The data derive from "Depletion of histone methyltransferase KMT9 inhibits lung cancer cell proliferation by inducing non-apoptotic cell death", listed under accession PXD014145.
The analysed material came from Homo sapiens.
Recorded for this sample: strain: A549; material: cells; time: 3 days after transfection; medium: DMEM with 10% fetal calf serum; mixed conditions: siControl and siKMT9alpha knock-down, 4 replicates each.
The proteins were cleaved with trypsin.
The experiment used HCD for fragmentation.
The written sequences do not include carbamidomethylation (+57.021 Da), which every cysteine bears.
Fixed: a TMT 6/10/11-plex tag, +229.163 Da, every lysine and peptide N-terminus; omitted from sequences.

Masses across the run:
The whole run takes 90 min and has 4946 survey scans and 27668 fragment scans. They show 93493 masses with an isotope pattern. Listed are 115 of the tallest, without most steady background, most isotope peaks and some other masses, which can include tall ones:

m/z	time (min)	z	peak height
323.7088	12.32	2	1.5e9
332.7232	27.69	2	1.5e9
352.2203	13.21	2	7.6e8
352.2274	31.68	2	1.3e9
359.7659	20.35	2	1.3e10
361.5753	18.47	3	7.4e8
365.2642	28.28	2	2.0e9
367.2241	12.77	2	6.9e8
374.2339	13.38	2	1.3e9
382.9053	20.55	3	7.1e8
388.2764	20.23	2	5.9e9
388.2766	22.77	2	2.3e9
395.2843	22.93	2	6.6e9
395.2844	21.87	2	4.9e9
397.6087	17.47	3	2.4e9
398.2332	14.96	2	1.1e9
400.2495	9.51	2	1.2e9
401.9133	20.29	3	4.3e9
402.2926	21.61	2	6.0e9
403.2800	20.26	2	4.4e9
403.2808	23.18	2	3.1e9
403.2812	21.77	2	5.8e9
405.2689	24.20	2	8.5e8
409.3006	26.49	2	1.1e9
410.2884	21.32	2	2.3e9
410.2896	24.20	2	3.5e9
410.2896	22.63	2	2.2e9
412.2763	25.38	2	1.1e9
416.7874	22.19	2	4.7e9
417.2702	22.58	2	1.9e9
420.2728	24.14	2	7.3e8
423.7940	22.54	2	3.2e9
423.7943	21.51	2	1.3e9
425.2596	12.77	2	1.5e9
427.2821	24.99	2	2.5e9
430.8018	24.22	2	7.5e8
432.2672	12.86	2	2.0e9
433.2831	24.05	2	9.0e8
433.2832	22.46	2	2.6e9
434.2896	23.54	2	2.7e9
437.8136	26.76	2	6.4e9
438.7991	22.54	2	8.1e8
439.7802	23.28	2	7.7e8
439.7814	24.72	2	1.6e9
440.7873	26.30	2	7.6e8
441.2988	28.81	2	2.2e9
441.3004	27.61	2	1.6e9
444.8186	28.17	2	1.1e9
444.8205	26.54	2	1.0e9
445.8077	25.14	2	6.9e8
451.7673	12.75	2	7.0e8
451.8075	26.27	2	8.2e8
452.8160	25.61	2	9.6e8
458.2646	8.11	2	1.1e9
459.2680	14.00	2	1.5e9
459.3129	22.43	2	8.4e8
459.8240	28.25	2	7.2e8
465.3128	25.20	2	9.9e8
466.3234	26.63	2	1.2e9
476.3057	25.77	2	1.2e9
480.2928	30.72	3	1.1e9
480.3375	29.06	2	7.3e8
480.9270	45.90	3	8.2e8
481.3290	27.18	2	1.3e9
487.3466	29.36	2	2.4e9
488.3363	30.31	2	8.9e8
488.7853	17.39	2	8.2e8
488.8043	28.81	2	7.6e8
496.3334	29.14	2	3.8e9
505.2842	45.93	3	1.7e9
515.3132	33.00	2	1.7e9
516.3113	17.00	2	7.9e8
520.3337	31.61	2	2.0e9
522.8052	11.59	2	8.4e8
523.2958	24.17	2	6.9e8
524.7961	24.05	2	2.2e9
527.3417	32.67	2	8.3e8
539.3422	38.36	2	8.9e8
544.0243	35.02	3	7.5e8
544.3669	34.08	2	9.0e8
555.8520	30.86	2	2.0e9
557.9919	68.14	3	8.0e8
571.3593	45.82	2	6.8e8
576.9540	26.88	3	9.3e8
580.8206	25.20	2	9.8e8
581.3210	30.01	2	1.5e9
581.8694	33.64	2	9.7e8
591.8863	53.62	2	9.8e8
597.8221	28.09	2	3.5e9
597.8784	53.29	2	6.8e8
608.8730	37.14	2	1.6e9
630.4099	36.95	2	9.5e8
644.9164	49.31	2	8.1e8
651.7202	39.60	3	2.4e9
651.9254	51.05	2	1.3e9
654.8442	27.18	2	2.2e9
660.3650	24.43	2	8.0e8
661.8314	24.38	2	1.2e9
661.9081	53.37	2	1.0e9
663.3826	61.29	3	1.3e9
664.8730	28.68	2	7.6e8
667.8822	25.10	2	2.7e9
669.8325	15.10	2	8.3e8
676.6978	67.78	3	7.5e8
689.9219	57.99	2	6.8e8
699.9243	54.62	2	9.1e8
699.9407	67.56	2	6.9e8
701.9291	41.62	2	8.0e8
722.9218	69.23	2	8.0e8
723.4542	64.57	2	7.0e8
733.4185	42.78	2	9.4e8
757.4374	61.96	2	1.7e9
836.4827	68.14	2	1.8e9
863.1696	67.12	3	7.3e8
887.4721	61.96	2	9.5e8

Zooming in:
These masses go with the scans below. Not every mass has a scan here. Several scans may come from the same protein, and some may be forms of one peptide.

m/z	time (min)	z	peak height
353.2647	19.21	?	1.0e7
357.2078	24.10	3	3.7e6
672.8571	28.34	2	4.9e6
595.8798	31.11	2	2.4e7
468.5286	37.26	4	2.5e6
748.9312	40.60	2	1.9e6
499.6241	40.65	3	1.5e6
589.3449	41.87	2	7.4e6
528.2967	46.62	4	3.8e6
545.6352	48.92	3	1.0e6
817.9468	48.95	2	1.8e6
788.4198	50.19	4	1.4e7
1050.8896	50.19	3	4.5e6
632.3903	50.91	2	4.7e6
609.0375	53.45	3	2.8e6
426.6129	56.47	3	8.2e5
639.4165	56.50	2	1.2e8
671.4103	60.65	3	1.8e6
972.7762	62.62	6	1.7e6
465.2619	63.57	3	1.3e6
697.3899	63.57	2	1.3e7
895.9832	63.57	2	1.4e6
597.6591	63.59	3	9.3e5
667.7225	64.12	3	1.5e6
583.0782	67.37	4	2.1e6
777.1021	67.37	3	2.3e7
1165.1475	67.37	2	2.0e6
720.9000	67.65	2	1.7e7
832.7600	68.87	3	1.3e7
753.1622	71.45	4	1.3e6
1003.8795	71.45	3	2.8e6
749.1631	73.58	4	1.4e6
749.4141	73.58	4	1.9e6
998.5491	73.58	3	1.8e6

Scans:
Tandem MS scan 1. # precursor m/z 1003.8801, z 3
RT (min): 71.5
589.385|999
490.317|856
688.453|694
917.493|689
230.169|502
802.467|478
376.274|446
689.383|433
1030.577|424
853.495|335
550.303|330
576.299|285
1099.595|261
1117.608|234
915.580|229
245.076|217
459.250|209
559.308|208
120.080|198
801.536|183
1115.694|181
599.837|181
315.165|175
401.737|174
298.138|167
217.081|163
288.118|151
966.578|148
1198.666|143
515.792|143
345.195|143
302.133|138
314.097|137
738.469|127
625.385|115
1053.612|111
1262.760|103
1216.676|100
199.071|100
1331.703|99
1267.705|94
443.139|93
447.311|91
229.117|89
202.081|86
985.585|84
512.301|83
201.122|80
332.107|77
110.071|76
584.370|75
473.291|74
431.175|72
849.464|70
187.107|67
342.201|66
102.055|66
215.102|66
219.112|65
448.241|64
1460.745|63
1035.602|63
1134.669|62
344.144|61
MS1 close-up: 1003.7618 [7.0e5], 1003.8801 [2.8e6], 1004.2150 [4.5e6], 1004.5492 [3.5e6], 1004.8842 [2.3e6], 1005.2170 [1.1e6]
Annotation: y1 at 376.274; y2 at 490.317; y3 at 589.385; y4 at 688.453; y5 at 801.536; y6 at 915.580; y8 at 1115.694; y9 at 1262.760; b2 at 448.241; b3 at 576.299; b4 at 689.383; b5 at 802.467; b6 at 917.493; b7 at 1030.577; b8 at 1117.608; b9 at 1216.676; b10 at 1331.703; b11 at 1460.745; y2-NH3 at 473.291; y7-NH3 at 985.585; b3-CH4SO at 512.301; b4-CH4SO at 625.385; b5-CH4SO at 738.469; b6-CH4SO at 853.495; b7-CH4SO at 966.578; b8-CH4SO at 1053.612; b8-H2O at 1099.595; b9-H2O at 1198.666; b10-CH4SO at 1267.705; int. SV at 187.107; int. ES-H2O at 199.071; int. LS at 201.122; int. SN at 202.081; int. VD at 215.102; int. ES at 217.081; int. AF at 219.112; int. LD at 229.117; int. DE at 245.076; int. SEA at 288.118; int. SVD at 302.133; int. DES-H2O at 314.097; int. LSN at 315.165; int. DES at 332.107; int. LLD at 342.201; int. VDE at 344.144; int. SVDE at 431.175; Imm-E at 102.055; Imm-F at 120.080; intact tag at 230.169
Peptide matches:
#1 M[Oxidation]AQLLDLSVDESEAFLSNLVVNK (confidence 99%)
Source protein: 26S proteasome non-ATPase regulatory subunit 12 (PSMD12, O00232)

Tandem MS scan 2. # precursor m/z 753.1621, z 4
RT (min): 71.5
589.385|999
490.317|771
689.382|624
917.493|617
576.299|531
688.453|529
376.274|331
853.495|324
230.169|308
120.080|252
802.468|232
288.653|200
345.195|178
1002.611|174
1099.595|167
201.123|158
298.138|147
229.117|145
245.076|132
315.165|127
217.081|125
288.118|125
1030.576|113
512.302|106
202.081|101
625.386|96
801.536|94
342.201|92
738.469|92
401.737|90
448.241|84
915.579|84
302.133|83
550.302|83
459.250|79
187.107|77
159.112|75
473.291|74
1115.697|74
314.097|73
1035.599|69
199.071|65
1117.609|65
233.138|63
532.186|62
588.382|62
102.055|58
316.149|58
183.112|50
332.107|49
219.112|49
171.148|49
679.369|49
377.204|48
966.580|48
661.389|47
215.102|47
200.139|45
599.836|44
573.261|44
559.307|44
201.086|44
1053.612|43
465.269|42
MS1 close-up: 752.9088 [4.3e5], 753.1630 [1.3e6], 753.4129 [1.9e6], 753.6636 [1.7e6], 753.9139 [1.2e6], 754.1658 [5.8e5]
Same neutral mass as scan 1, in a different charge state and at about the same time. Recurring here: scan 1's b8, y1, y2, y3, y4, y5, y6 and y8.
Annotation: y1 at 376.274; y2 at 490.317; y3 at 589.385; y4 at 688.453; y5 at 801.536; y6 at 915.579; y7 at 1002.611; y8 at 1115.697; b1 at 377.204; b2 at 448.241; b3 at 576.299; b4 at 689.382; b5 at 802.468; b6 at 917.493; b7 at 1030.576; b8 at 1117.609; y2-NH3 at 473.291; b3-CH4SO at 512.302; b4-CH4SO at 625.386; b5-CH4SO at 738.469; b6-CH4SO at 853.495; b7-CH4SO at 966.580; b8-CH4SO at 1053.612; b8-H2O at 1099.595; a4 at 661.389; int. SV-CO at 159.112; int. LS-H2O at 183.112; int. SV at 187.107; int. ES-H2O at 199.071; int. EA at 201.086; int. LS at 201.123; int. SN at 202.081; int. VD at 215.102; int. ES at 217.081; int. AF at 219.112; int. LD at 229.117; int. DE at 245.076; int. SEA at 288.118; int. DLS-H2O at 298.138; int. SVD at 302.133; int. DES-H2O at 314.097; int. LSN at 315.165; int. DLS at 316.149; int. DES at 332.107; int. LLD at 342.201; Imm-E at 102.055; Imm-F at 120.080; intact tag at 230.169
Peptide matches:
#1 M[Oxidation]AQLLDLSVDESEAFLSNLVVNK (confidence 99%)
Source protein: 26S proteasome non-ATPase regulatory subunit 12 (PSMD12, O00232)

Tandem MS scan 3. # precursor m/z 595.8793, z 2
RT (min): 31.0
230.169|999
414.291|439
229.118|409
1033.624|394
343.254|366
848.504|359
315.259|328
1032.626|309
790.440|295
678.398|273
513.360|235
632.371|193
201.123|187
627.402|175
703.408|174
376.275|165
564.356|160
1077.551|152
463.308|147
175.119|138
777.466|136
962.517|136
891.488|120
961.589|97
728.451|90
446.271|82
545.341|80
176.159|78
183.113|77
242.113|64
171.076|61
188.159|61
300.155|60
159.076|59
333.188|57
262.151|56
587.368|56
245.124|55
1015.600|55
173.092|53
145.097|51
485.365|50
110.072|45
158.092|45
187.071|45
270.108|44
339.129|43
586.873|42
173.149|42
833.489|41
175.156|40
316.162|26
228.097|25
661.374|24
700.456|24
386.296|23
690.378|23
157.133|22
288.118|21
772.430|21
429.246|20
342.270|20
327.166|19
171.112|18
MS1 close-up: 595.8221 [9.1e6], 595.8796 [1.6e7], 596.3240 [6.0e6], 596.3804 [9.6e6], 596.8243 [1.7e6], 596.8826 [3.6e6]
Annotation: y1 at 376.275; y2 at 463.308; y3 at 564.356; y4 at 678.398; y5 at 777.466; y6 at 848.504; b1 at 343.254; b2 at 414.291; b3 at 513.360; b4 at 627.402; b5 at 728.451; y4-NH3 at 661.374; a1 at 315.259; a2 at 386.296; a3 at 485.365; a5 at 700.456; parent-H2O(2+) at 586.873; parent-NH3(2+) at 587.368; intact tag at 230.169
Peptide matches:
#1 IAVNTSK (confidence 99%)
Source protein: Poly(A)-specific ribonuclease PARN (PARN, O95453)

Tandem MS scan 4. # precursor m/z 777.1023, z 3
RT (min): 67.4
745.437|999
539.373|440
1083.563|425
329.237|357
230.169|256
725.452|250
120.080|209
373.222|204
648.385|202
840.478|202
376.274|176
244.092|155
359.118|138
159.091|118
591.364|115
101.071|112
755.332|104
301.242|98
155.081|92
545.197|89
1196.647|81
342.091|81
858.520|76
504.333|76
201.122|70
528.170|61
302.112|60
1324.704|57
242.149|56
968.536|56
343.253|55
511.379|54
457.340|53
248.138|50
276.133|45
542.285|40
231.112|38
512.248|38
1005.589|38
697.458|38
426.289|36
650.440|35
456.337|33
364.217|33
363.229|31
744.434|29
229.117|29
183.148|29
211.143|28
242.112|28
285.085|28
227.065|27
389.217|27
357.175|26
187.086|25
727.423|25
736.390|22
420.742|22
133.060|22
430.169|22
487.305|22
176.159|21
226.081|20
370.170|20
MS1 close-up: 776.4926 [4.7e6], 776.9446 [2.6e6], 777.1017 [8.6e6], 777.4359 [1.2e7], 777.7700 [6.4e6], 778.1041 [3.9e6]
Annotation: y1 at 376.274; y2 at 504.333; y3 at 591.364; y4 at 648.385; y5 at 745.437; y5(2+) at 373.222; y6 at 858.520; y7 at 1005.589; b1 at 329.237; b2 at 426.289; b3 at 539.373; b4 at 725.452; b5 at 840.478; b6 at 968.536; b7 at 1083.563; b8 at 1196.647; b9 at 1324.704; y2-NH3 at 487.305; y5-H2O at 727.423; y5-H2O(2+) at 364.217; a1 at 301.242; a3 at 511.379; a4 at 697.458; int. PG at 155.081; int. PI-CO at 183.148; int. DI-CO at 201.122; int. PI at 211.143; int. DI at 229.117; int. PGS at 242.112; int. IQ at 242.149; int. DQ at 244.092; int. QF-CO at 248.138; int. QF at 276.133; int. WD at 302.112; int. QDI at 357.175; int. DQD at 359.118; int. PGSQ at 370.170; int. IQF at 389.217; int. WDQ at 430.169; int. PIWD at 512.248; int. WDQD at 545.197; int. PIWDQD at 755.332; Imm-Q at 101.071; Imm-F at 120.080; Imm-W at 159.091; intact tag at 230.169
Peptide matches:
#1 VPIWDQDIQFLPGSQK (confidence 99%)
Source protein: WD repeat-containing protein 74 (WDR74, Q6RFH5)

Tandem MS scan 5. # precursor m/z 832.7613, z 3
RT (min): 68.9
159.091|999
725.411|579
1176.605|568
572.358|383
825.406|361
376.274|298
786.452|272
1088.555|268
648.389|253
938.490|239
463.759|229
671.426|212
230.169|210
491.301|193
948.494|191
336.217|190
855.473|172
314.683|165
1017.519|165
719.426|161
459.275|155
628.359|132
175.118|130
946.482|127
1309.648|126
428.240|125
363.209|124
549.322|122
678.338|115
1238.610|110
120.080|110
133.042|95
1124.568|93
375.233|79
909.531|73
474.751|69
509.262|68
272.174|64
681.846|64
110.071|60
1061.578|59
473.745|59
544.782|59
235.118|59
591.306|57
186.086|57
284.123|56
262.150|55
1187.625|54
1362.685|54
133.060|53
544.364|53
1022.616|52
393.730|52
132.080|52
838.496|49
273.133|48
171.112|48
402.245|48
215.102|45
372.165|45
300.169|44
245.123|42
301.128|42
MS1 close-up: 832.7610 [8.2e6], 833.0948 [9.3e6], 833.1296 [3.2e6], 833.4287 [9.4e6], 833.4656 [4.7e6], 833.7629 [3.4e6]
Annotation: y1 at 175.118; y2 at 262.150; y3 at 375.233; y5 at 591.306; y6 at 678.338; y7 at 825.406; y8 at 938.490; y9 at 1124.568; y10 at 1238.610; y11 at 1309.648; b2 at 459.275; b3 at 572.358; b4 at 671.426; b5 at 786.452; b6 at 946.482; b7 at 1017.519; b8 at 1088.555; b9 at 1187.625; y2-NH3 at 245.123; a3 at 544.364; int. AV at 171.112; int. AN at 186.086; int. VD at 215.102; int. WI-CO at 272.174; int. NW-CO at 273.133; int. WI at 300.169; int. NW at 301.128; int. ANW at 372.165; Imm-F at 120.080; Imm-C(cam) at 133.042; Imm-W at 159.091; intact tag at 230.169
Peptide matches:
#1 TQIVDCAAVANWIFSSELSR (confidence 99%)
Source protein: Nuclear cap-binding protein subunit 1 (NCBP1, Q09161)

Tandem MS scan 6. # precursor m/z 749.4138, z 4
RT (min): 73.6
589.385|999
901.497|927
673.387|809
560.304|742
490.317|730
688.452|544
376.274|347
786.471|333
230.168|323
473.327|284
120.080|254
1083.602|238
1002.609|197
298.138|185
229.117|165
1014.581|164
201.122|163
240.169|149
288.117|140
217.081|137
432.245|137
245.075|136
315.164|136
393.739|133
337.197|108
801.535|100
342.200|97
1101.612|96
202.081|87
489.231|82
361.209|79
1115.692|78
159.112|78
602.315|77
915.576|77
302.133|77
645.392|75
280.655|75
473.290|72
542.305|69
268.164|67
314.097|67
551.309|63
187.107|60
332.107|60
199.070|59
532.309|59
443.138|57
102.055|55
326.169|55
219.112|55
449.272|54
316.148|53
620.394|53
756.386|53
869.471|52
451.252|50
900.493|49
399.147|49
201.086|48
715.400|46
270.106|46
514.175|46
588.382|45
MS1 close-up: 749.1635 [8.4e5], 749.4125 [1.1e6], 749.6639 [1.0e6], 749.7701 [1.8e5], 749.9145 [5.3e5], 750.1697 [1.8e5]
Annotation: y1 at 376.274; y2 at 490.317; y3 at 589.385; y4 at 688.452; y5 at 801.535; y6 at 915.576; y7 at 1002.609; y8 at 1115.692; b1 at 361.209; b2 at 432.245; b3 at 560.304; b4 at 673.387; b5 at 786.471; b6 at 901.497; b7 at 1014.581; b8 at 1101.612; y2-NH3 at 473.290; b8-H2O at 1083.602; a3 at 532.309; a4 at 645.392; int. SV-CO at 159.112; int. SV at 187.107; int. ES-H2O at 199.070; int. EA at 201.086; int. LS at 201.122; int. SN at 202.081; int. ES at 217.081; int. AF at 219.112; int. LD at 229.117; int. DE at 245.075; int. SEA-H2O at 270.106; int. SEA at 288.117; int. DLS-H2O at 298.138; int. SVD at 302.133; int. DES-H2O at 314.097; int. LSN at 315.164; int. DLS at 316.148; int. DES at 332.107; int. LLD at 342.200; Imm-E at 102.055; Imm-F at 120.080; intact tag at 230.168
Peptide matches:
#1 MAQLLDLSVDESEAFLSNLVVNK selected as M+1 (confidence 99%)
Source protein: 26S proteasome non-ATPase regulatory subunit 12 (PSMD12, O00232)

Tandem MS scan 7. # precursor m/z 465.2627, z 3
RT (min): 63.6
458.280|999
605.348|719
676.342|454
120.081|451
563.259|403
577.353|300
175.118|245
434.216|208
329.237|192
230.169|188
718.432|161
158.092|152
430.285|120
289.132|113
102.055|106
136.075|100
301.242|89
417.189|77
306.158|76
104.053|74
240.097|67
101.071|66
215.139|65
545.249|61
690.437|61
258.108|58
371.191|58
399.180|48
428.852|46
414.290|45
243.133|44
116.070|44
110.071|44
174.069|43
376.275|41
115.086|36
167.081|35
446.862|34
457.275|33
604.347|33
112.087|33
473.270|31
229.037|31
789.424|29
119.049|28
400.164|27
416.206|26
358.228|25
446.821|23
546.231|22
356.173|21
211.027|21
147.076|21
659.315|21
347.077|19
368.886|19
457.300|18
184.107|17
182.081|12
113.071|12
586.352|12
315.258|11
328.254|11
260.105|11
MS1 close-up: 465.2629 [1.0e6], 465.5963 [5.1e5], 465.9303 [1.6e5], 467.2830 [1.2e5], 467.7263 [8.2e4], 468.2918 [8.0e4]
Annotation: y1 at 175.118; y2 at 306.158; y3 at 434.216; y4 at 563.259; y5 at 676.342; y6 at 789.424; b1 at 329.237; b2 at 458.280; b3 at 605.348; b4 at 718.432; y1-NH3 at 158.092; y2-NH3 at 289.132; y3-H2O at 416.206; y3-NH3 at 417.189; y4-H2O at 545.249; y4-NH3 at 546.231; y5-NH3 at 659.315; a1 at 301.242; a2 at 430.285; a3 at 577.353; a4 at 690.437; int. LE-CO at 215.139; int. EQ-H2O at 240.097; int. LE at 243.133; int. EQ at 258.108; int. QM at 260.105; int. LEQ at 371.191; Imm-Q at 101.071; Imm-E at 102.055; Imm-M at 104.053; Imm-R-NH3 at 112.087; Imm-F at 120.081; intact tag at 230.169
Peptide matches:
#1 VEFILEQMR (confidence 99%)
Source protein: 26S proteasome non-ATPase regulatory subunit 12 (PSMD12, O00232)

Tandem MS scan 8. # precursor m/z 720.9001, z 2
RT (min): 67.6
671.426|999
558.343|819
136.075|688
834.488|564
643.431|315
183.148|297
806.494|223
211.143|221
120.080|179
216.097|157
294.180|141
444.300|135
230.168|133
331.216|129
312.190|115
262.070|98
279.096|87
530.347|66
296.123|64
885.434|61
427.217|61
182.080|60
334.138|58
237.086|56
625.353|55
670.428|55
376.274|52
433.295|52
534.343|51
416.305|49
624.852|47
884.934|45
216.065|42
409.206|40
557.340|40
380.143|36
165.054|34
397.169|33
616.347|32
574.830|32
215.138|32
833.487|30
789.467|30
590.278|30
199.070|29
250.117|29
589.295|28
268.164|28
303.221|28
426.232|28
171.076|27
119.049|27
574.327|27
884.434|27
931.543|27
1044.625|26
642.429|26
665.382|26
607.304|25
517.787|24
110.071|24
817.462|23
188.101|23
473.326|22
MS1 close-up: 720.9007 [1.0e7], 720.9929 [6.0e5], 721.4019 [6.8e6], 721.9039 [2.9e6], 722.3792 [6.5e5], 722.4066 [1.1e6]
Annotation: y1 at 182.080; y2 at 296.123; y3 at 397.169; y5 at 607.304; b1 at 331.216; b2 at 444.300; b3 at 558.343; b4 at 671.426; b5 at 834.488; b6 at 931.543; b7 at 1044.625; y2-NH3 at 279.096; y3-NH3 at 380.143; y5-H2O at 589.295; y5-NH3 at 590.278; b5-NH3 at 817.462; a1 at 303.221; a2 at 416.305; a3 at 530.347; a4 at 643.431; a5 at 806.494; int. PL-CO at 183.148; int. TN-CO at 188.101; int. PL at 211.143; int. LT at 215.138; int. TN at 216.097; int. PLT-H2O at 294.180; int. PLT at 312.190; int. PLTN at 426.232; Imm-Y at 136.075; intact tag at 230.168
Peptide matches:
#1 TINLYPLTNY (confidence 99%)
Source protein: Cleavage and polyadenylation specificity factor subunit 5 (NUDT21, O43809)

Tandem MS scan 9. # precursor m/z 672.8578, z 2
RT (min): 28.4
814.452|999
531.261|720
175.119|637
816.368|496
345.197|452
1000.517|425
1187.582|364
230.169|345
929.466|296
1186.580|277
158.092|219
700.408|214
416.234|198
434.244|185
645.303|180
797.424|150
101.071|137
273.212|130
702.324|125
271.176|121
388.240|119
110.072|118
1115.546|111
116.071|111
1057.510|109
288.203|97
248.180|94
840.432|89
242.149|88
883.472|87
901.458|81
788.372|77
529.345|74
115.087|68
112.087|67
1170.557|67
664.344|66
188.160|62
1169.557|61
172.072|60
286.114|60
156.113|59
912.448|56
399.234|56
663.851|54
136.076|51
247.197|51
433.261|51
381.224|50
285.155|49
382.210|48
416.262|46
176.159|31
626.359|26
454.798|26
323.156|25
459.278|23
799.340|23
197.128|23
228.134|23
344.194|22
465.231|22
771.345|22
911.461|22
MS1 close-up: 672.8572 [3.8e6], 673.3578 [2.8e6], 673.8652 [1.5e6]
Annotation: y1 at 175.119; y2 at 288.203; y3 at 416.262; y4 at 529.345; y6 at 700.408; y7 at 814.452; y9 at 1000.517; b1 at 345.197; b2 at 416.234; b3 at 531.261; b4 at 645.303; b5 at 702.324; b6 at 816.368; b8 at 1057.510; y1-NH3 at 158.092; y2-NH3 at 271.176; y3-NH3 at 399.234; y5-NH3 at 626.359; y7-NH3 at 797.424; y8-NH3 at 912.448; b6-NH3 at 799.340; a2 at 388.240; a6 at 788.372; parent-H2O(2+) at 663.851; parent-NH3(2+) at 664.344; int. NG at 172.072; int. NL at 228.134; int. LQ at 242.149; int. GNL at 285.155; int. NGN at 286.114; Imm-Q at 101.071; Imm-R-NH3 at 112.087; intact tag at 230.169
Peptide matches:
#1 DAN[Deamidated]NGNLQLR (confidence 99%)
Source protein: Lupus La protein (SSB, P05455)

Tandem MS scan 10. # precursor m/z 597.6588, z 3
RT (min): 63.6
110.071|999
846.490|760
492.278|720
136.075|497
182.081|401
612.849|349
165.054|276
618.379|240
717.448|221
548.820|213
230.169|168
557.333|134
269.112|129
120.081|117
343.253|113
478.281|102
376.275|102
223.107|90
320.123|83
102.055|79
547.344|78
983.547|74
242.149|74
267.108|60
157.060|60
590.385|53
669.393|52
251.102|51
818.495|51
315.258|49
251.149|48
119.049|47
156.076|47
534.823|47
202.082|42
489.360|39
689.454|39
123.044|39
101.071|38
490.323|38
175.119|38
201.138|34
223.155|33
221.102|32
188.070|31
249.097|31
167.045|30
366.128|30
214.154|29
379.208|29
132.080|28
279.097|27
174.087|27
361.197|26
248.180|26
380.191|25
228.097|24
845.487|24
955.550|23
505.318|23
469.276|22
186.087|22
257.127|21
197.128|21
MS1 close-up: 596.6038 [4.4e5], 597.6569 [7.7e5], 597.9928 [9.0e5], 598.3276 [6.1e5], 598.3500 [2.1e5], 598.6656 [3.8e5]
Annotation: y1 at 182.081; y2 at 269.112; b1 at 343.253; b2 at 490.323; b3 at 547.344; b4 at 618.379; b5 at 717.448; b6 at 846.490; b7 at 983.547; b7(2+) at 492.278; b8(2+) at 548.820; b9(2+) at 612.849; b10(2+) at 669.393; y2-H2O at 251.102; y3-NH3 at 366.128; a1 at 315.258; a4 at 590.385; a5 at 689.454; a6 at 818.495; a7 at 955.550; int. NS-CO at 174.087; int. AN at 186.087; int. NS at 202.082; int. LQ-CO at 214.154; int. HL-CO at 223.155; int. LQ at 242.149; int. EH-H2O at 249.097; int. HL at 251.149; int. EH at 267.108; int. HLQ at 379.208; int. EHL at 380.191; Imm-Q at 101.071; Imm-E at 102.055; Imm-H at 110.071; Imm-F at 120.081; Imm-Y at 136.075; intact tag at 230.169
Peptide matches:
#1 LFGAVEHLQLANSY (confidence 99%)
Source protein: Lipase maturation factor 2 (LMF2, Q9BU23)

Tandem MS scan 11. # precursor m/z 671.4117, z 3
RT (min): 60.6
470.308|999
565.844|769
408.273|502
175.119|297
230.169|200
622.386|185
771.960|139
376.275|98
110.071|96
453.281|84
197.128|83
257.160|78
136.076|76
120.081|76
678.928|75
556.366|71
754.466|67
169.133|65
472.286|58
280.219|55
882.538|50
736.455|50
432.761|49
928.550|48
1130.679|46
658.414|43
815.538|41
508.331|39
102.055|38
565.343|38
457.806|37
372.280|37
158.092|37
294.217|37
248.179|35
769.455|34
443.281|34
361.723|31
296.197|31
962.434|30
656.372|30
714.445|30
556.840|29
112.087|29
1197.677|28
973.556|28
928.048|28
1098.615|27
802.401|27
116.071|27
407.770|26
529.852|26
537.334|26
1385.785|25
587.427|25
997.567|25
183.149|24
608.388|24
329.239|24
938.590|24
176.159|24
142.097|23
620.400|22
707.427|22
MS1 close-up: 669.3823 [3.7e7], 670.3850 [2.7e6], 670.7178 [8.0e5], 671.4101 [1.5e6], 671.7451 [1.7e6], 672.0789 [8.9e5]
Annotation: y1 at 175.119; y4 at 470.308; y6 at 656.372; y7 at 769.455; y8 at 882.538; y9 at 997.567; y10 at 1098.615; y11 at 1197.677; b1 at 587.427; b1(2+) at 294.217; b3 at 815.538; b3(2+) at 408.273; b4(2+) at 457.806; b5(2+) at 508.331; b6 at 1130.679; b6(2+) at 565.844; b7(2+) at 622.386; b8(2+) at 678.928; b9(2+) at 714.445; b10(2+) at 771.960; y1-NH3 at 158.092; y2-NH3 at 257.160; y4-NH3 at 453.281; b6-H2O(2+) at 556.840; int. PV-CO at 169.133; int. PV at 197.128; int. PVV at 296.197; Imm-R-NH3 at 112.087; intact tag at 230.169
Peptide matches:
#1 KLDVTDLLADPVVR (confidence 99%)
Source protein: Stearoyl-CoA desaturase 5 (SCD5, Q86SK9)

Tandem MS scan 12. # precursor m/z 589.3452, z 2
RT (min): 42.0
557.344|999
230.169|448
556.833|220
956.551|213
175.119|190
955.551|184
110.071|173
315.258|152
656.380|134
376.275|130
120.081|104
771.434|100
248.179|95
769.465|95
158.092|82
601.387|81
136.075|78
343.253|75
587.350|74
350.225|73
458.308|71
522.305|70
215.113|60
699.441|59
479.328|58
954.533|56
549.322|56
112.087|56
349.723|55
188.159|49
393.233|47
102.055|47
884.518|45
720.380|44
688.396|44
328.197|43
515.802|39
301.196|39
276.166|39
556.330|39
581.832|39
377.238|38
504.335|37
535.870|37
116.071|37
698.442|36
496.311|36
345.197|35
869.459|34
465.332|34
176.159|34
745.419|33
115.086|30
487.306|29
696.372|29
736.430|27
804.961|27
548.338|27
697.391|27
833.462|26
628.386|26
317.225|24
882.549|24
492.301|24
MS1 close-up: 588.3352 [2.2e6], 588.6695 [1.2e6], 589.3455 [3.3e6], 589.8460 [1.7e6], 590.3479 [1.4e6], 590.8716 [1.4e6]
Annotation: y1 at 175.119; y4 at 458.308; y5 at 587.350; y6 at 688.396; b1 at 343.253; b4 at 720.380; b5 at 833.462; y1-NH3 at 158.092; y2-NH3 at 215.113; y3-NH3 at 328.197; y7-CH4SO at 771.434; b4-CH4SO at 656.380; b5-CH4SO at 769.465; b6-CH4SO at 882.549; a1 at 315.258; parent-CH4SO(2+) at 557.344; Imm-E at 102.055; Imm-R-NH3 at 112.087; intact tag at 230.169
Peptide matches:
#1 LM[Oxidation]TEILGR (confidence 99%)
Source protein: Cleavage and polyadenylation specificity factor subunit 5 (NUDT21, O43809)

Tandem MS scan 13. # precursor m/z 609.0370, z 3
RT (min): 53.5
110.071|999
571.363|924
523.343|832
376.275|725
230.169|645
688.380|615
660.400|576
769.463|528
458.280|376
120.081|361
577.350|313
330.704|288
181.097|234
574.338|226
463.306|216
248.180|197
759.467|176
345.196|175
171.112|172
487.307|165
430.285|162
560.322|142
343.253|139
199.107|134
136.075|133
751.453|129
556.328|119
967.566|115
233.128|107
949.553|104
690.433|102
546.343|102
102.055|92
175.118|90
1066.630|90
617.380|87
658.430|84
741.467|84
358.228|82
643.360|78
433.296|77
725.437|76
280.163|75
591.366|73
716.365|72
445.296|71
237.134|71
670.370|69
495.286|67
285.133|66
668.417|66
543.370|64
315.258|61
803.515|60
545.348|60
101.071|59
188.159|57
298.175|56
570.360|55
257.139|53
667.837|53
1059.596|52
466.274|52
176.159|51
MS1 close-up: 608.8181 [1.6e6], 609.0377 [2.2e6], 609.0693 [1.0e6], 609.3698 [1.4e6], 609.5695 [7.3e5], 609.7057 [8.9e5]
Annotation: y1 at 376.275; y2 at 523.343; y3 at 660.400; y3(2+) at 330.704; y4 at 759.467; b1 at 345.196; b2 at 458.280; b3 at 571.363; b4 at 668.417; b5 at 769.463; b7 at 967.566; b8 at 1066.630; b5-H2O at 751.453; b7-H2O at 949.553; a2 at 430.285; a3 at 543.370; a5 at 741.467; int. PT-CO at 171.112; int. PT-H2O at 181.097; int. PT at 199.107; int. VH at 237.134; int. HF-CO at 257.139; int. PTV-H2O at 280.163; int. HF at 285.133; int. PTV at 298.175; Imm-H at 110.071; Imm-F at 120.081; intact tag at 230.169
Peptide matches:
#1 DILPTPTVVHFK (confidence 99%)
Source protein: Tensin-4 (TNS4, Q8IZW8)

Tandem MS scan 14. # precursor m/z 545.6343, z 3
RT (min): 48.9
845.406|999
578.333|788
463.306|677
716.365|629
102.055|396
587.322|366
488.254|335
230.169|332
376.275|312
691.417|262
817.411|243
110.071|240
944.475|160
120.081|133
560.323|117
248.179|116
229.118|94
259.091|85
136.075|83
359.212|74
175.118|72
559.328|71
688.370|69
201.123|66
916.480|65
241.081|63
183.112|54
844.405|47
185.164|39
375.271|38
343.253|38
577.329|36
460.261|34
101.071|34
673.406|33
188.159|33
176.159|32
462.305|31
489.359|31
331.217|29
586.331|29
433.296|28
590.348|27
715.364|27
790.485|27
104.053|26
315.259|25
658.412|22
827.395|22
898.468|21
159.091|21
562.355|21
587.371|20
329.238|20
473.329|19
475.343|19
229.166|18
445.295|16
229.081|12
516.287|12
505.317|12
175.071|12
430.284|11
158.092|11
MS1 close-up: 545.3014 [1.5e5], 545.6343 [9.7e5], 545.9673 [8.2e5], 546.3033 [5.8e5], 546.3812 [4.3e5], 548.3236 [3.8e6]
Annotation: y1 at 376.275; y2 at 463.306; y3 at 578.333; y4 at 691.417; y5 at 790.485; b1 at 359.212; b2 at 488.254; b3 at 587.322; b4 at 716.365; b5 at 845.406; b6 at 944.475; y2-H2O at 445.295; y3-H2O at 560.323; y4-H2O at 673.406; b5-H2O at 827.395; a1 at 331.217; a3 at 559.328; a4 at 688.370; a5 at 817.411; a6 at 916.480; int. EV-CO at 201.123; int. EV at 229.118; int. EE-H2O at 241.081; int. EE at 259.091; Imm-E at 102.055; intact tag at 230.169
Peptide matches:
#1 EEVEEVLDSK (confidence 99%)
Source protein: Retinoic acid-induced protein 1 (RAI1, Q7Z5J4)

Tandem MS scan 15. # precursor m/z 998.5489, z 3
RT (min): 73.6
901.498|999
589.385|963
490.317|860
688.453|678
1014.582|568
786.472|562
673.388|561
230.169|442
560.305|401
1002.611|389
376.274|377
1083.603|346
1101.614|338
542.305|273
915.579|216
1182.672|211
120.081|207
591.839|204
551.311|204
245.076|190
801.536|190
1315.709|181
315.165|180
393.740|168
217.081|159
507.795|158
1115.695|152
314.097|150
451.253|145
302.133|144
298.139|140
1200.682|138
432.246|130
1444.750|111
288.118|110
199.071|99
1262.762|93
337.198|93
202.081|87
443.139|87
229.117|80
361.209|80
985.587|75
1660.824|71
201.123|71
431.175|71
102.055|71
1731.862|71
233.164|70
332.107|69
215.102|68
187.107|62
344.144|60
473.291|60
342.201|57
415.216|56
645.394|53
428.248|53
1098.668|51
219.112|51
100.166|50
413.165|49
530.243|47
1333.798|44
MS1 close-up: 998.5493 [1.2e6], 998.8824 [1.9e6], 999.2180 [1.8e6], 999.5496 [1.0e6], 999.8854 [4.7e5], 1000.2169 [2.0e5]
Compared with scan 1, the neutral mass is about 15.99 Da lighter. Shared peaks include scan 1's y1, y2, y3, y4, y5, y6, y8 and y9. Moved by the same mass: that scan's b2 to 432.246, b3 to 560.305, b4 to 673.388, b5 to 786.472, b6 to 901.498.
Annotation: y1 at 376.274; y2 at 490.317; y3 at 589.385; y4 at 688.453; y5 at 801.536; y6 at 915.579; y7 at 1002.611; y8 at 1115.695; y9 at 1262.762; y10 at 1333.798; b1 at 361.209; b2 at 432.246; b3 at 560.305; b4 at 673.388; b5 at 786.472; b6 at 901.498; b7 at 1014.582; b8 at 1101.614; b9 at 1200.682; b10 at 1315.709; b11 at 1444.750; b13 at 1660.824; b14 at 1731.862; y2-NH3 at 473.291; y7-NH3 at 985.587; y8-NH3 at 1098.668; b8-H2O at 1083.603; b9-H2O at 1182.672; a4 at 645.394; int. SV at 187.107; int. ES-H2O at 199.071; int. LS at 201.123; int. SN at 202.081; int. VD at 215.102; int. ES at 217.081; int. AF at 219.112; int. LD at 229.117; int. DE at 245.076; int. SEA at 288.118; int. SVD at 302.133; int. DES-H2O at 314.097; int. LSN at 315.165; int. DES at 332.107; int. LLD at 342.201; int. VDE at 344.144; int. DLSV at 415.216; int. LSNL at 428.248; int. SVDE at 431.175; Imm-E at 102.055; Imm-F at 120.081; intact tag at 230.169
Peptide matches:
#1 MAQLLDLSVDESEAFLSNLVVNK (confidence 99%)
Source protein: 26S proteasome non-ATPase regulatory subunit 12 (PSMD12, O00232)

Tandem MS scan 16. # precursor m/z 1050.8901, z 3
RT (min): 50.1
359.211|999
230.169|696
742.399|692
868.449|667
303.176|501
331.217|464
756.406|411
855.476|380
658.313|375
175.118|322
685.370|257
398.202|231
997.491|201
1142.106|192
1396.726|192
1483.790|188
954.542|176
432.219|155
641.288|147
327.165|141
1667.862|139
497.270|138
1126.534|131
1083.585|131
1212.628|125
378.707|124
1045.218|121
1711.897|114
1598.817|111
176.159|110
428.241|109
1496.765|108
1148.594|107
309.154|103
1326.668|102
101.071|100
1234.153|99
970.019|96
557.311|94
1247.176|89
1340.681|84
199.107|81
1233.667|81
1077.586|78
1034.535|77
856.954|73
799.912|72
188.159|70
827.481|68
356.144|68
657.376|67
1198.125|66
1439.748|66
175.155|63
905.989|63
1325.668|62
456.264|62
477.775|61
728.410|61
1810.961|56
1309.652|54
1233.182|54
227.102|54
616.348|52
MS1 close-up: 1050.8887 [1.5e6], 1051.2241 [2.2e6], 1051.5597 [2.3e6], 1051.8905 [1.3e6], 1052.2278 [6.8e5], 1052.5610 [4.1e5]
Annotation: y1 at 175.118; y2 at 303.176; y3 at 432.219; y5 at 658.313; y7 at 868.449; y8 at 997.491; y9 at 1126.534; y10 at 1483.790; y10(2+) at 742.399; y11 at 1598.817; y11(2+) at 799.912; y12 at 1711.897; y13 at 1810.961; y13(2+) at 905.989; y14(2+) at 970.019; y15(2+) at 1034.535; y17(2+) at 1148.594; y18(2+) at 1198.125; y22(2+) at 1396.726; b1 at 359.211; b2 at 456.264; b3 at 557.311; b4 at 685.370; b5 at 756.406; b6 at 855.476; b7 at 954.542; b8 at 1083.585; b9 at 1212.628; b10 at 1340.681; b11 at 1439.748; b13 at 1667.862; b15(2+) at 1077.586; b16(2+) at 1142.106; b18(2+) at 1247.176; y5-NH3 at 641.288; a1 at 331.217; a4 at 657.376; a5 at 728.410; a6 at 827.481; parent-NH3(3+) at 1045.218; int. PT at 199.107; int. EP at 227.102; int. PTQ-H2O at 309.154; int. PTQ at 327.165; int. EEP at 356.144; int. PTQA at 398.202; int. PTQAV at 497.270; int. KEE at 616.348; Imm-Q at 101.071; intact tag at 230.169
Peptide matches:
#1 EPTQAVVEEQVLDKEEPLPEEQR (confidence 99%)
Source protein: Band 4.1-like protein 2 (EPB41L2, O43491)

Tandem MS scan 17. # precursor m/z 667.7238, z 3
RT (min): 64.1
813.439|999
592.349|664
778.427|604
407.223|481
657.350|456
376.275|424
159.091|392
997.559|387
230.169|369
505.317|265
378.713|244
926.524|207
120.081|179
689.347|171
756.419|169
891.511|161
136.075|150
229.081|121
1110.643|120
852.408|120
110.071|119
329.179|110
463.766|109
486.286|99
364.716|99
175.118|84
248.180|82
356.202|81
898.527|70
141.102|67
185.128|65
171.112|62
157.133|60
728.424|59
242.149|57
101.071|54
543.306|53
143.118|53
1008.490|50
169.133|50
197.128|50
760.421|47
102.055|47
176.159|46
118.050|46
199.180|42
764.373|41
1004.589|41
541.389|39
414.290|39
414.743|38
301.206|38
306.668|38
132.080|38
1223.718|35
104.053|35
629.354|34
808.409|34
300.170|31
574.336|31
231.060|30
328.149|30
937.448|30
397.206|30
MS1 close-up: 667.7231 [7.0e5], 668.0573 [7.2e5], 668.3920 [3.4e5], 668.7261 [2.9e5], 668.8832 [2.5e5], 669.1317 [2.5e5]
Annotation: y1 at 376.275; y2 at 505.317; y3 at 592.349; y4 at 778.427; y5 at 891.511; y6 at 1004.589; b1 at 301.206; b3 at 486.286; b4 at 543.306; b5 at 657.350; b6 at 756.419; b7 at 813.439; b8 at 926.524; b9 at 997.559; b10 at 1110.643; b11 at 1223.718; y3-H2O at 574.336; y4-H2O at 760.421; a5 at 629.354; a6 at 728.424; a8 at 898.527; int. GL-CO at 143.118; int. LA-CO at 157.133; int. GL at 171.112; int. LA at 185.128; int. GLA at 242.149; int. LW at 300.170; Imm-Q at 101.071; Imm-E at 102.055; Imm-W at 159.091; intact tag at 230.169
Peptide matches:
#1 AGQGNVGLALLWSEK (confidence 99%)
Source protein: Iron-sulfur cluster assembly factor IBA57, mitochondrial (IBA57, Q5T440)

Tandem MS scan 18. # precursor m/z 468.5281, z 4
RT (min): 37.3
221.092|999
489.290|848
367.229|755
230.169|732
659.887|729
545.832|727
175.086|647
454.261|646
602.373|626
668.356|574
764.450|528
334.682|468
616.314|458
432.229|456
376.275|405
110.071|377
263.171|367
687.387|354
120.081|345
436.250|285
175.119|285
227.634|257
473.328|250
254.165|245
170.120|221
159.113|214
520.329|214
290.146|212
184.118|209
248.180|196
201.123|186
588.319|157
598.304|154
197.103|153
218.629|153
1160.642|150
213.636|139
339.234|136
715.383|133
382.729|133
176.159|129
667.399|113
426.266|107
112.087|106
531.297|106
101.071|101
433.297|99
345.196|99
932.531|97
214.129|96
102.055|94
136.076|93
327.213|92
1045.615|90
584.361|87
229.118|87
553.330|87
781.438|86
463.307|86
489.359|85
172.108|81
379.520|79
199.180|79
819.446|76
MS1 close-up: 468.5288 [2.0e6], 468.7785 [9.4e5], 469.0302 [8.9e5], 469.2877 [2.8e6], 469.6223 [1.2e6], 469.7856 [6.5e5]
Annotation: y1 at 376.275; y2 at 463.307; y3 at 520.329; y4 at 667.399; y5 at 764.450; y5(2+) at 382.729; y7(2+) at 489.290; y8(2+) at 545.832; y9(2+) at 602.373; y10(2+) at 659.887; b1 at 367.229; b1(2+) at 184.118; b2 at 454.261; b2(2+) at 227.634; b3 at 553.330; b4 at 668.356; b4(2+) at 334.682; b5 at 781.438; b2-H2O at 436.250; b2-H2O(2+) at 218.629; a1 at 339.234; a2 at 426.266; int. DL-CO at 201.123; int. GR at 214.129; int. DL at 229.118; int. IGR at 327.213; Imm-H at 110.071; Imm-R-NH3 at 112.087; Imm-F at 120.081; intact tag at 230.169
Peptide matches:
#1 HSVDLIGRPFGSK (confidence 99%)
Source protein: tRNA (adenine(58)-N(1))-methyltransferase catalytic subunit TRMT61A (TRMT61A, Q96FX7)

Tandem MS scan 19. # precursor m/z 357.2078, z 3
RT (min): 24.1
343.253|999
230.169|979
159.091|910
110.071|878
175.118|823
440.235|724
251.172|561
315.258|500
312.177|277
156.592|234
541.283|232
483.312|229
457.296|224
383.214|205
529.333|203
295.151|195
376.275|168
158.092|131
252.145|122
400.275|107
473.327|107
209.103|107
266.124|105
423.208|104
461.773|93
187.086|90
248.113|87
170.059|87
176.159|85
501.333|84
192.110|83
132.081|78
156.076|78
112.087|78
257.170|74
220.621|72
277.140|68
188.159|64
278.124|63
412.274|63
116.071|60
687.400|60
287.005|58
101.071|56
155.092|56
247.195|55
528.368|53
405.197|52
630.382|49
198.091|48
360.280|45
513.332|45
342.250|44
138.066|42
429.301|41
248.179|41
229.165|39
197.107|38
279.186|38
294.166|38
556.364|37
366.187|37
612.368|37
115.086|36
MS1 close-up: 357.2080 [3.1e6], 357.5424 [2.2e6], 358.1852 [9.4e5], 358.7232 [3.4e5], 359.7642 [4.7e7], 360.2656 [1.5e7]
Annotation: y1 at 175.118; y2 at 312.177; y2(2+) at 156.592; y3 at 383.214; y3(2+) at 192.110; y4 at 440.235; y4(2+) at 220.621; y5 at 541.283; b1 at 343.253; b2 at 529.333; b3 at 630.382; b4 at 687.400; y1-NH3 at 158.092; y2-H2O at 294.166; y2-NH3 at 295.151; y3-NH3 at 366.187; y4-NH3 at 423.208; b3-H2O at 612.368; a1 at 315.258; a2 at 501.333; int. AH at 209.103; int. GAH at 266.124; Imm-H at 110.071; Imm-R-NH3 at 112.087; Imm-W at 159.091; intact tag at 230.169
Peptide matches:
#1 LWTGAHR (confidence 99%)
Source protein: Lipase maturation factor 2 (LMF2, Q9BU23)

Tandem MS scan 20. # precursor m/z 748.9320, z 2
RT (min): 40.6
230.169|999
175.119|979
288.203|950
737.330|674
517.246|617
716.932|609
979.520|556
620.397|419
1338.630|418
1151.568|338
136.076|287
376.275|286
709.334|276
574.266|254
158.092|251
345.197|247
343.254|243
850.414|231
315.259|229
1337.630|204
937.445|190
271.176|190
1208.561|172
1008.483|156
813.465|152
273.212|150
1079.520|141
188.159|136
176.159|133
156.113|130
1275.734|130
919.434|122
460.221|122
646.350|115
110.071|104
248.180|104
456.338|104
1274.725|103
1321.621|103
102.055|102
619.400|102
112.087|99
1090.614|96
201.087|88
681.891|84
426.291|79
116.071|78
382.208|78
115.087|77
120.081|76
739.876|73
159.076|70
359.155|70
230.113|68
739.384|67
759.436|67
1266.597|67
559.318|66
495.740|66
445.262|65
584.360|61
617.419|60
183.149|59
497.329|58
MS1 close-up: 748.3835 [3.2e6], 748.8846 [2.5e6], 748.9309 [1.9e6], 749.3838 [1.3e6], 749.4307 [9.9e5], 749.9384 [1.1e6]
Annotation: y1 at 376.275; y3 at 620.397; b1 at 343.254; y8-CH4SO at 1090.614; b2-CH4SO at 426.291; b3-CH4SO at 497.329; b4-CH4SO at 584.360; b6-CH4SO at 813.465; a1 at 315.259; parent-CH4SO(2+) at 716.932; Imm-F at 120.081; intact tag at 230.169
Peptide matches:
#1 LM[Oxidation]ASTQPFK (confidence 90%)
Source protein: Poly(A)-specific ribonuclease PARN (PARN, O95453)

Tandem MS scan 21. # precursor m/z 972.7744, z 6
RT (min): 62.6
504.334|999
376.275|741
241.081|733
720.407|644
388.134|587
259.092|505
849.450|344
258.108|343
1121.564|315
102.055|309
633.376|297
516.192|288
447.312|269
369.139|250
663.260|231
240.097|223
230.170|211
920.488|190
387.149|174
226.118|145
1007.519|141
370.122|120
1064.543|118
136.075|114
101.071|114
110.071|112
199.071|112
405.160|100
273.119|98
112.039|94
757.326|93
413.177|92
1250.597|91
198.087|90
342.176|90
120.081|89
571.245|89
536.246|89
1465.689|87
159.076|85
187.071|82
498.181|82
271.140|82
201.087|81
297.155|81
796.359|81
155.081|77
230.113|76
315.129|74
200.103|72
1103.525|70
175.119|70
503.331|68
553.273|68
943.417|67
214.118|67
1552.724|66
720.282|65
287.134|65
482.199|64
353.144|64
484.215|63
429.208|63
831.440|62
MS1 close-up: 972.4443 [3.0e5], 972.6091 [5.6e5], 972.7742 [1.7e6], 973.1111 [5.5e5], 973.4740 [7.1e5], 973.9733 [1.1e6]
Annotation: nothing assigned
Peptide matches: no reliable match

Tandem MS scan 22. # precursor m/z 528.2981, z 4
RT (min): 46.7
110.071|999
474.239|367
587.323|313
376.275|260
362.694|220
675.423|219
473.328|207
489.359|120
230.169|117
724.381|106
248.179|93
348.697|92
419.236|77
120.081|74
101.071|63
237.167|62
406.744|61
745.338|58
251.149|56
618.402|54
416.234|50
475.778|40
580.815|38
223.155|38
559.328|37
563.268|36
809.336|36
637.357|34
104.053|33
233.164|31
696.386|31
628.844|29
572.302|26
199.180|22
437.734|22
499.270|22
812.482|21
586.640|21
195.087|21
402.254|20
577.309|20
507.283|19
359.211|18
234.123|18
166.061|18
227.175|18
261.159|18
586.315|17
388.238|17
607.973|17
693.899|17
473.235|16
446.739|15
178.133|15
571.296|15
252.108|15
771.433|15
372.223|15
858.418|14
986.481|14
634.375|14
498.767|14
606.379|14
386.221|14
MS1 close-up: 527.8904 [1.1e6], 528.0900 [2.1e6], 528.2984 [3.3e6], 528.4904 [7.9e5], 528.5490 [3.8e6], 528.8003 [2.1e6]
Annotation: y1 at 376.275; y2 at 489.359; y3 at 618.402; y4 at 675.423; y5 at 812.482; y5(2+) at 406.744; y7(2+) at 507.283; y8(2+) at 580.815; y9(2+) at 637.357; y10(2+) at 693.899; b1 at 359.211; b2 at 474.239; b3 at 587.323; b4 at 724.381; b4(2+) at 362.694; b5(2+) at 419.236; b6(2+) at 475.778; y7-NH3(2+) at 498.767; y8-NH3(2+) at 572.302; y9-NH3(2+) at 628.844; a3 at 559.328; a4 at 696.386; int. HG at 195.087; int. IL-CO at 199.180; int. LH-CO at 223.155; int. IL at 227.175; int. LF-CO at 233.164; int. LH at 251.149; int. NH at 252.108; int. LF at 261.159; Imm-H at 110.071; Imm-F at 120.081; intact tag at 230.169
Peptide matches:
#1 EDLHILFSNHGEIK (confidence 99%)
Source protein: Lupus La protein (SSB, P05455)

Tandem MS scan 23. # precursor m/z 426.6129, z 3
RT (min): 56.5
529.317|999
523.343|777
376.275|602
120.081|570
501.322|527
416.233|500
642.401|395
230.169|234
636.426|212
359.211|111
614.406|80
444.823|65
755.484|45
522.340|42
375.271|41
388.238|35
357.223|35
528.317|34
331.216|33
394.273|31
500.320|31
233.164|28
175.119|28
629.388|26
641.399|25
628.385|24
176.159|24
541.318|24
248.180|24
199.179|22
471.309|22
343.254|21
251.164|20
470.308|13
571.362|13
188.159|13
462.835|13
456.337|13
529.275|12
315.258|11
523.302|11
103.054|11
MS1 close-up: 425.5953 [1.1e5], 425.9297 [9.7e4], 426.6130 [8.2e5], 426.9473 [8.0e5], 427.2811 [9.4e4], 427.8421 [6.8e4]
Annotation: y1 at 376.275; y2 at 523.343; y3 at 636.426; b1 at 359.211; b2 at 416.233; b3 at 529.317; b4 at 642.401; b5 at 755.484; a1 at 331.216; a2 at 388.238; a3 at 501.322; a4 at 614.406; Imm-F at 120.081; intact tag at 230.169
Peptide matches:
#1 EGIILFK (confidence 95%)
Source protein: Lupus La protein (SSB, P05455)

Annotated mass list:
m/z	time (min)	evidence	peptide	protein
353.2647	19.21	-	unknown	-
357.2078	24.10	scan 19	LWTGAHR	LMF2
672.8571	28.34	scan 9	DAN[Deamidated]NGNLQLR	SSB
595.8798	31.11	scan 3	IAVNTSK	PARN
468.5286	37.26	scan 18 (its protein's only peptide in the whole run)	HSVDLIGRPFGSK	TRMT61A (rests on one peptide)
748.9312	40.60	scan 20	LM[Oxidation]ASTQPFK	PARN
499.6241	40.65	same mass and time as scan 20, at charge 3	LM[Oxidation]ASTQPFK	PARN
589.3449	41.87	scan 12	LM[Oxidation]TEILGR	NUDT21
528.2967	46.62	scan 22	EDLHILFSNHGEIK	SSB
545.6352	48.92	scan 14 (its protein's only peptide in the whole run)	EEVEEVLDSK	RAI1 (rests on one peptide)
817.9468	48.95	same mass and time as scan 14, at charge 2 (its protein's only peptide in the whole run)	EEVEEVLDSK	RAI1 (rests on one peptide)
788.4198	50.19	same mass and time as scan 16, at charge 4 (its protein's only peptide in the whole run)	EPTQAVVEEQVLDKEEPLPEEQR	EPB41L2 (rests on one peptide)
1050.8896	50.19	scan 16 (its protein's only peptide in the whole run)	EPTQAVVEEQVLDKEEPLPEEQR	EPB41L2 (rests on one peptide)
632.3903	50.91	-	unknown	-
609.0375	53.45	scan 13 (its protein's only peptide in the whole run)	DILPTPTVVHFK	TNS4 (rests on one peptide)
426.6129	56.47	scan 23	EGIILFK	SSB
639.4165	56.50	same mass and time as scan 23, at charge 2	EGIILFK	SSB
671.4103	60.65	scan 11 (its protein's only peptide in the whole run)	KLDVTDLLADPVVR	SCD5 (rests on one peptide)
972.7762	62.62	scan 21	unknown	-
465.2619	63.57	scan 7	VEFILEQMR	PSMD12
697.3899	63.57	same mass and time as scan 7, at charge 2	VEFILEQMR	PSMD12
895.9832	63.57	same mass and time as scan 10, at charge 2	LFGAVEHLQLANSY	LMF2
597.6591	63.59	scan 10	LFGAVEHLQLANSY	LMF2
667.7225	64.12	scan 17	AGQGNVGLALLWSEK	IBA57
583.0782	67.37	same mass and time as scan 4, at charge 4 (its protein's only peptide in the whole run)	VPIWDQDIQFLPGSQK	WDR74 (rests on one peptide)
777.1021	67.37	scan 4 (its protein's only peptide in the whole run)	VPIWDQDIQFLPGSQK	WDR74 (rests on one peptide)
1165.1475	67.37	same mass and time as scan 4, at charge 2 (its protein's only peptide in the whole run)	VPIWDQDIQFLPGSQK	WDR74 (rests on one peptide)
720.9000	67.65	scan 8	TINLYPLTNY	NUDT21
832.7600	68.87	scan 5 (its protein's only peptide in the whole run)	TQIVDCAAVANWIFSSELSR	NCBP1 (rests on one peptide)
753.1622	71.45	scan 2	M[Oxidation]AQLLDLSVDESEAFLSNLVVNK	PSMD12
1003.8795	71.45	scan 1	M[Oxidation]AQLLDLSVDESEAFLSNLVVNK	PSMD12
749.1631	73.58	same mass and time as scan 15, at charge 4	MAQLLDLSVDESEAFLSNLVVNK	PSMD12
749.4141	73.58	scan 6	MAQLLDLSVDESEAFLSNLVVNK selected as M+1	PSMD12
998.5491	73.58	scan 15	MAQLLDLSVDESEAFLSNLVVNK	PSMD12

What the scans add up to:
- Scans 1, 2, 6, 7 and 15: 2 peptides of 26S proteasome non-ATPase regulatory subunit 12 (PSMD12, O00232). These scans cover residues 183-191 and 378-400 of its 456 residues.
- Scans 3 and 20: 2 peptides of Poly(A)-specific ribonuclease PARN (PARN, O95453). These scans cover residues 327-335 and 493-499 of its 639 residues.
- Scans 8 and 12: 2 peptides of Cleavage and polyadenylation specificity factor subunit 5 (NUDT21, O43809). These scans cover residues 36-45 and 124-131 of its 227 residues.
- Scans 9, 22 and 23: 3 peptides of Lupus La protein (SSB, P05455). These scans cover residues 247-260, 270-276 and 288-297 of its 408 residues.
- Scans 10 and 19: 2 peptides of Lipase maturation factor 2 (LMF2, Q9BU23). These scans cover residues 432-452 of its 707 residues.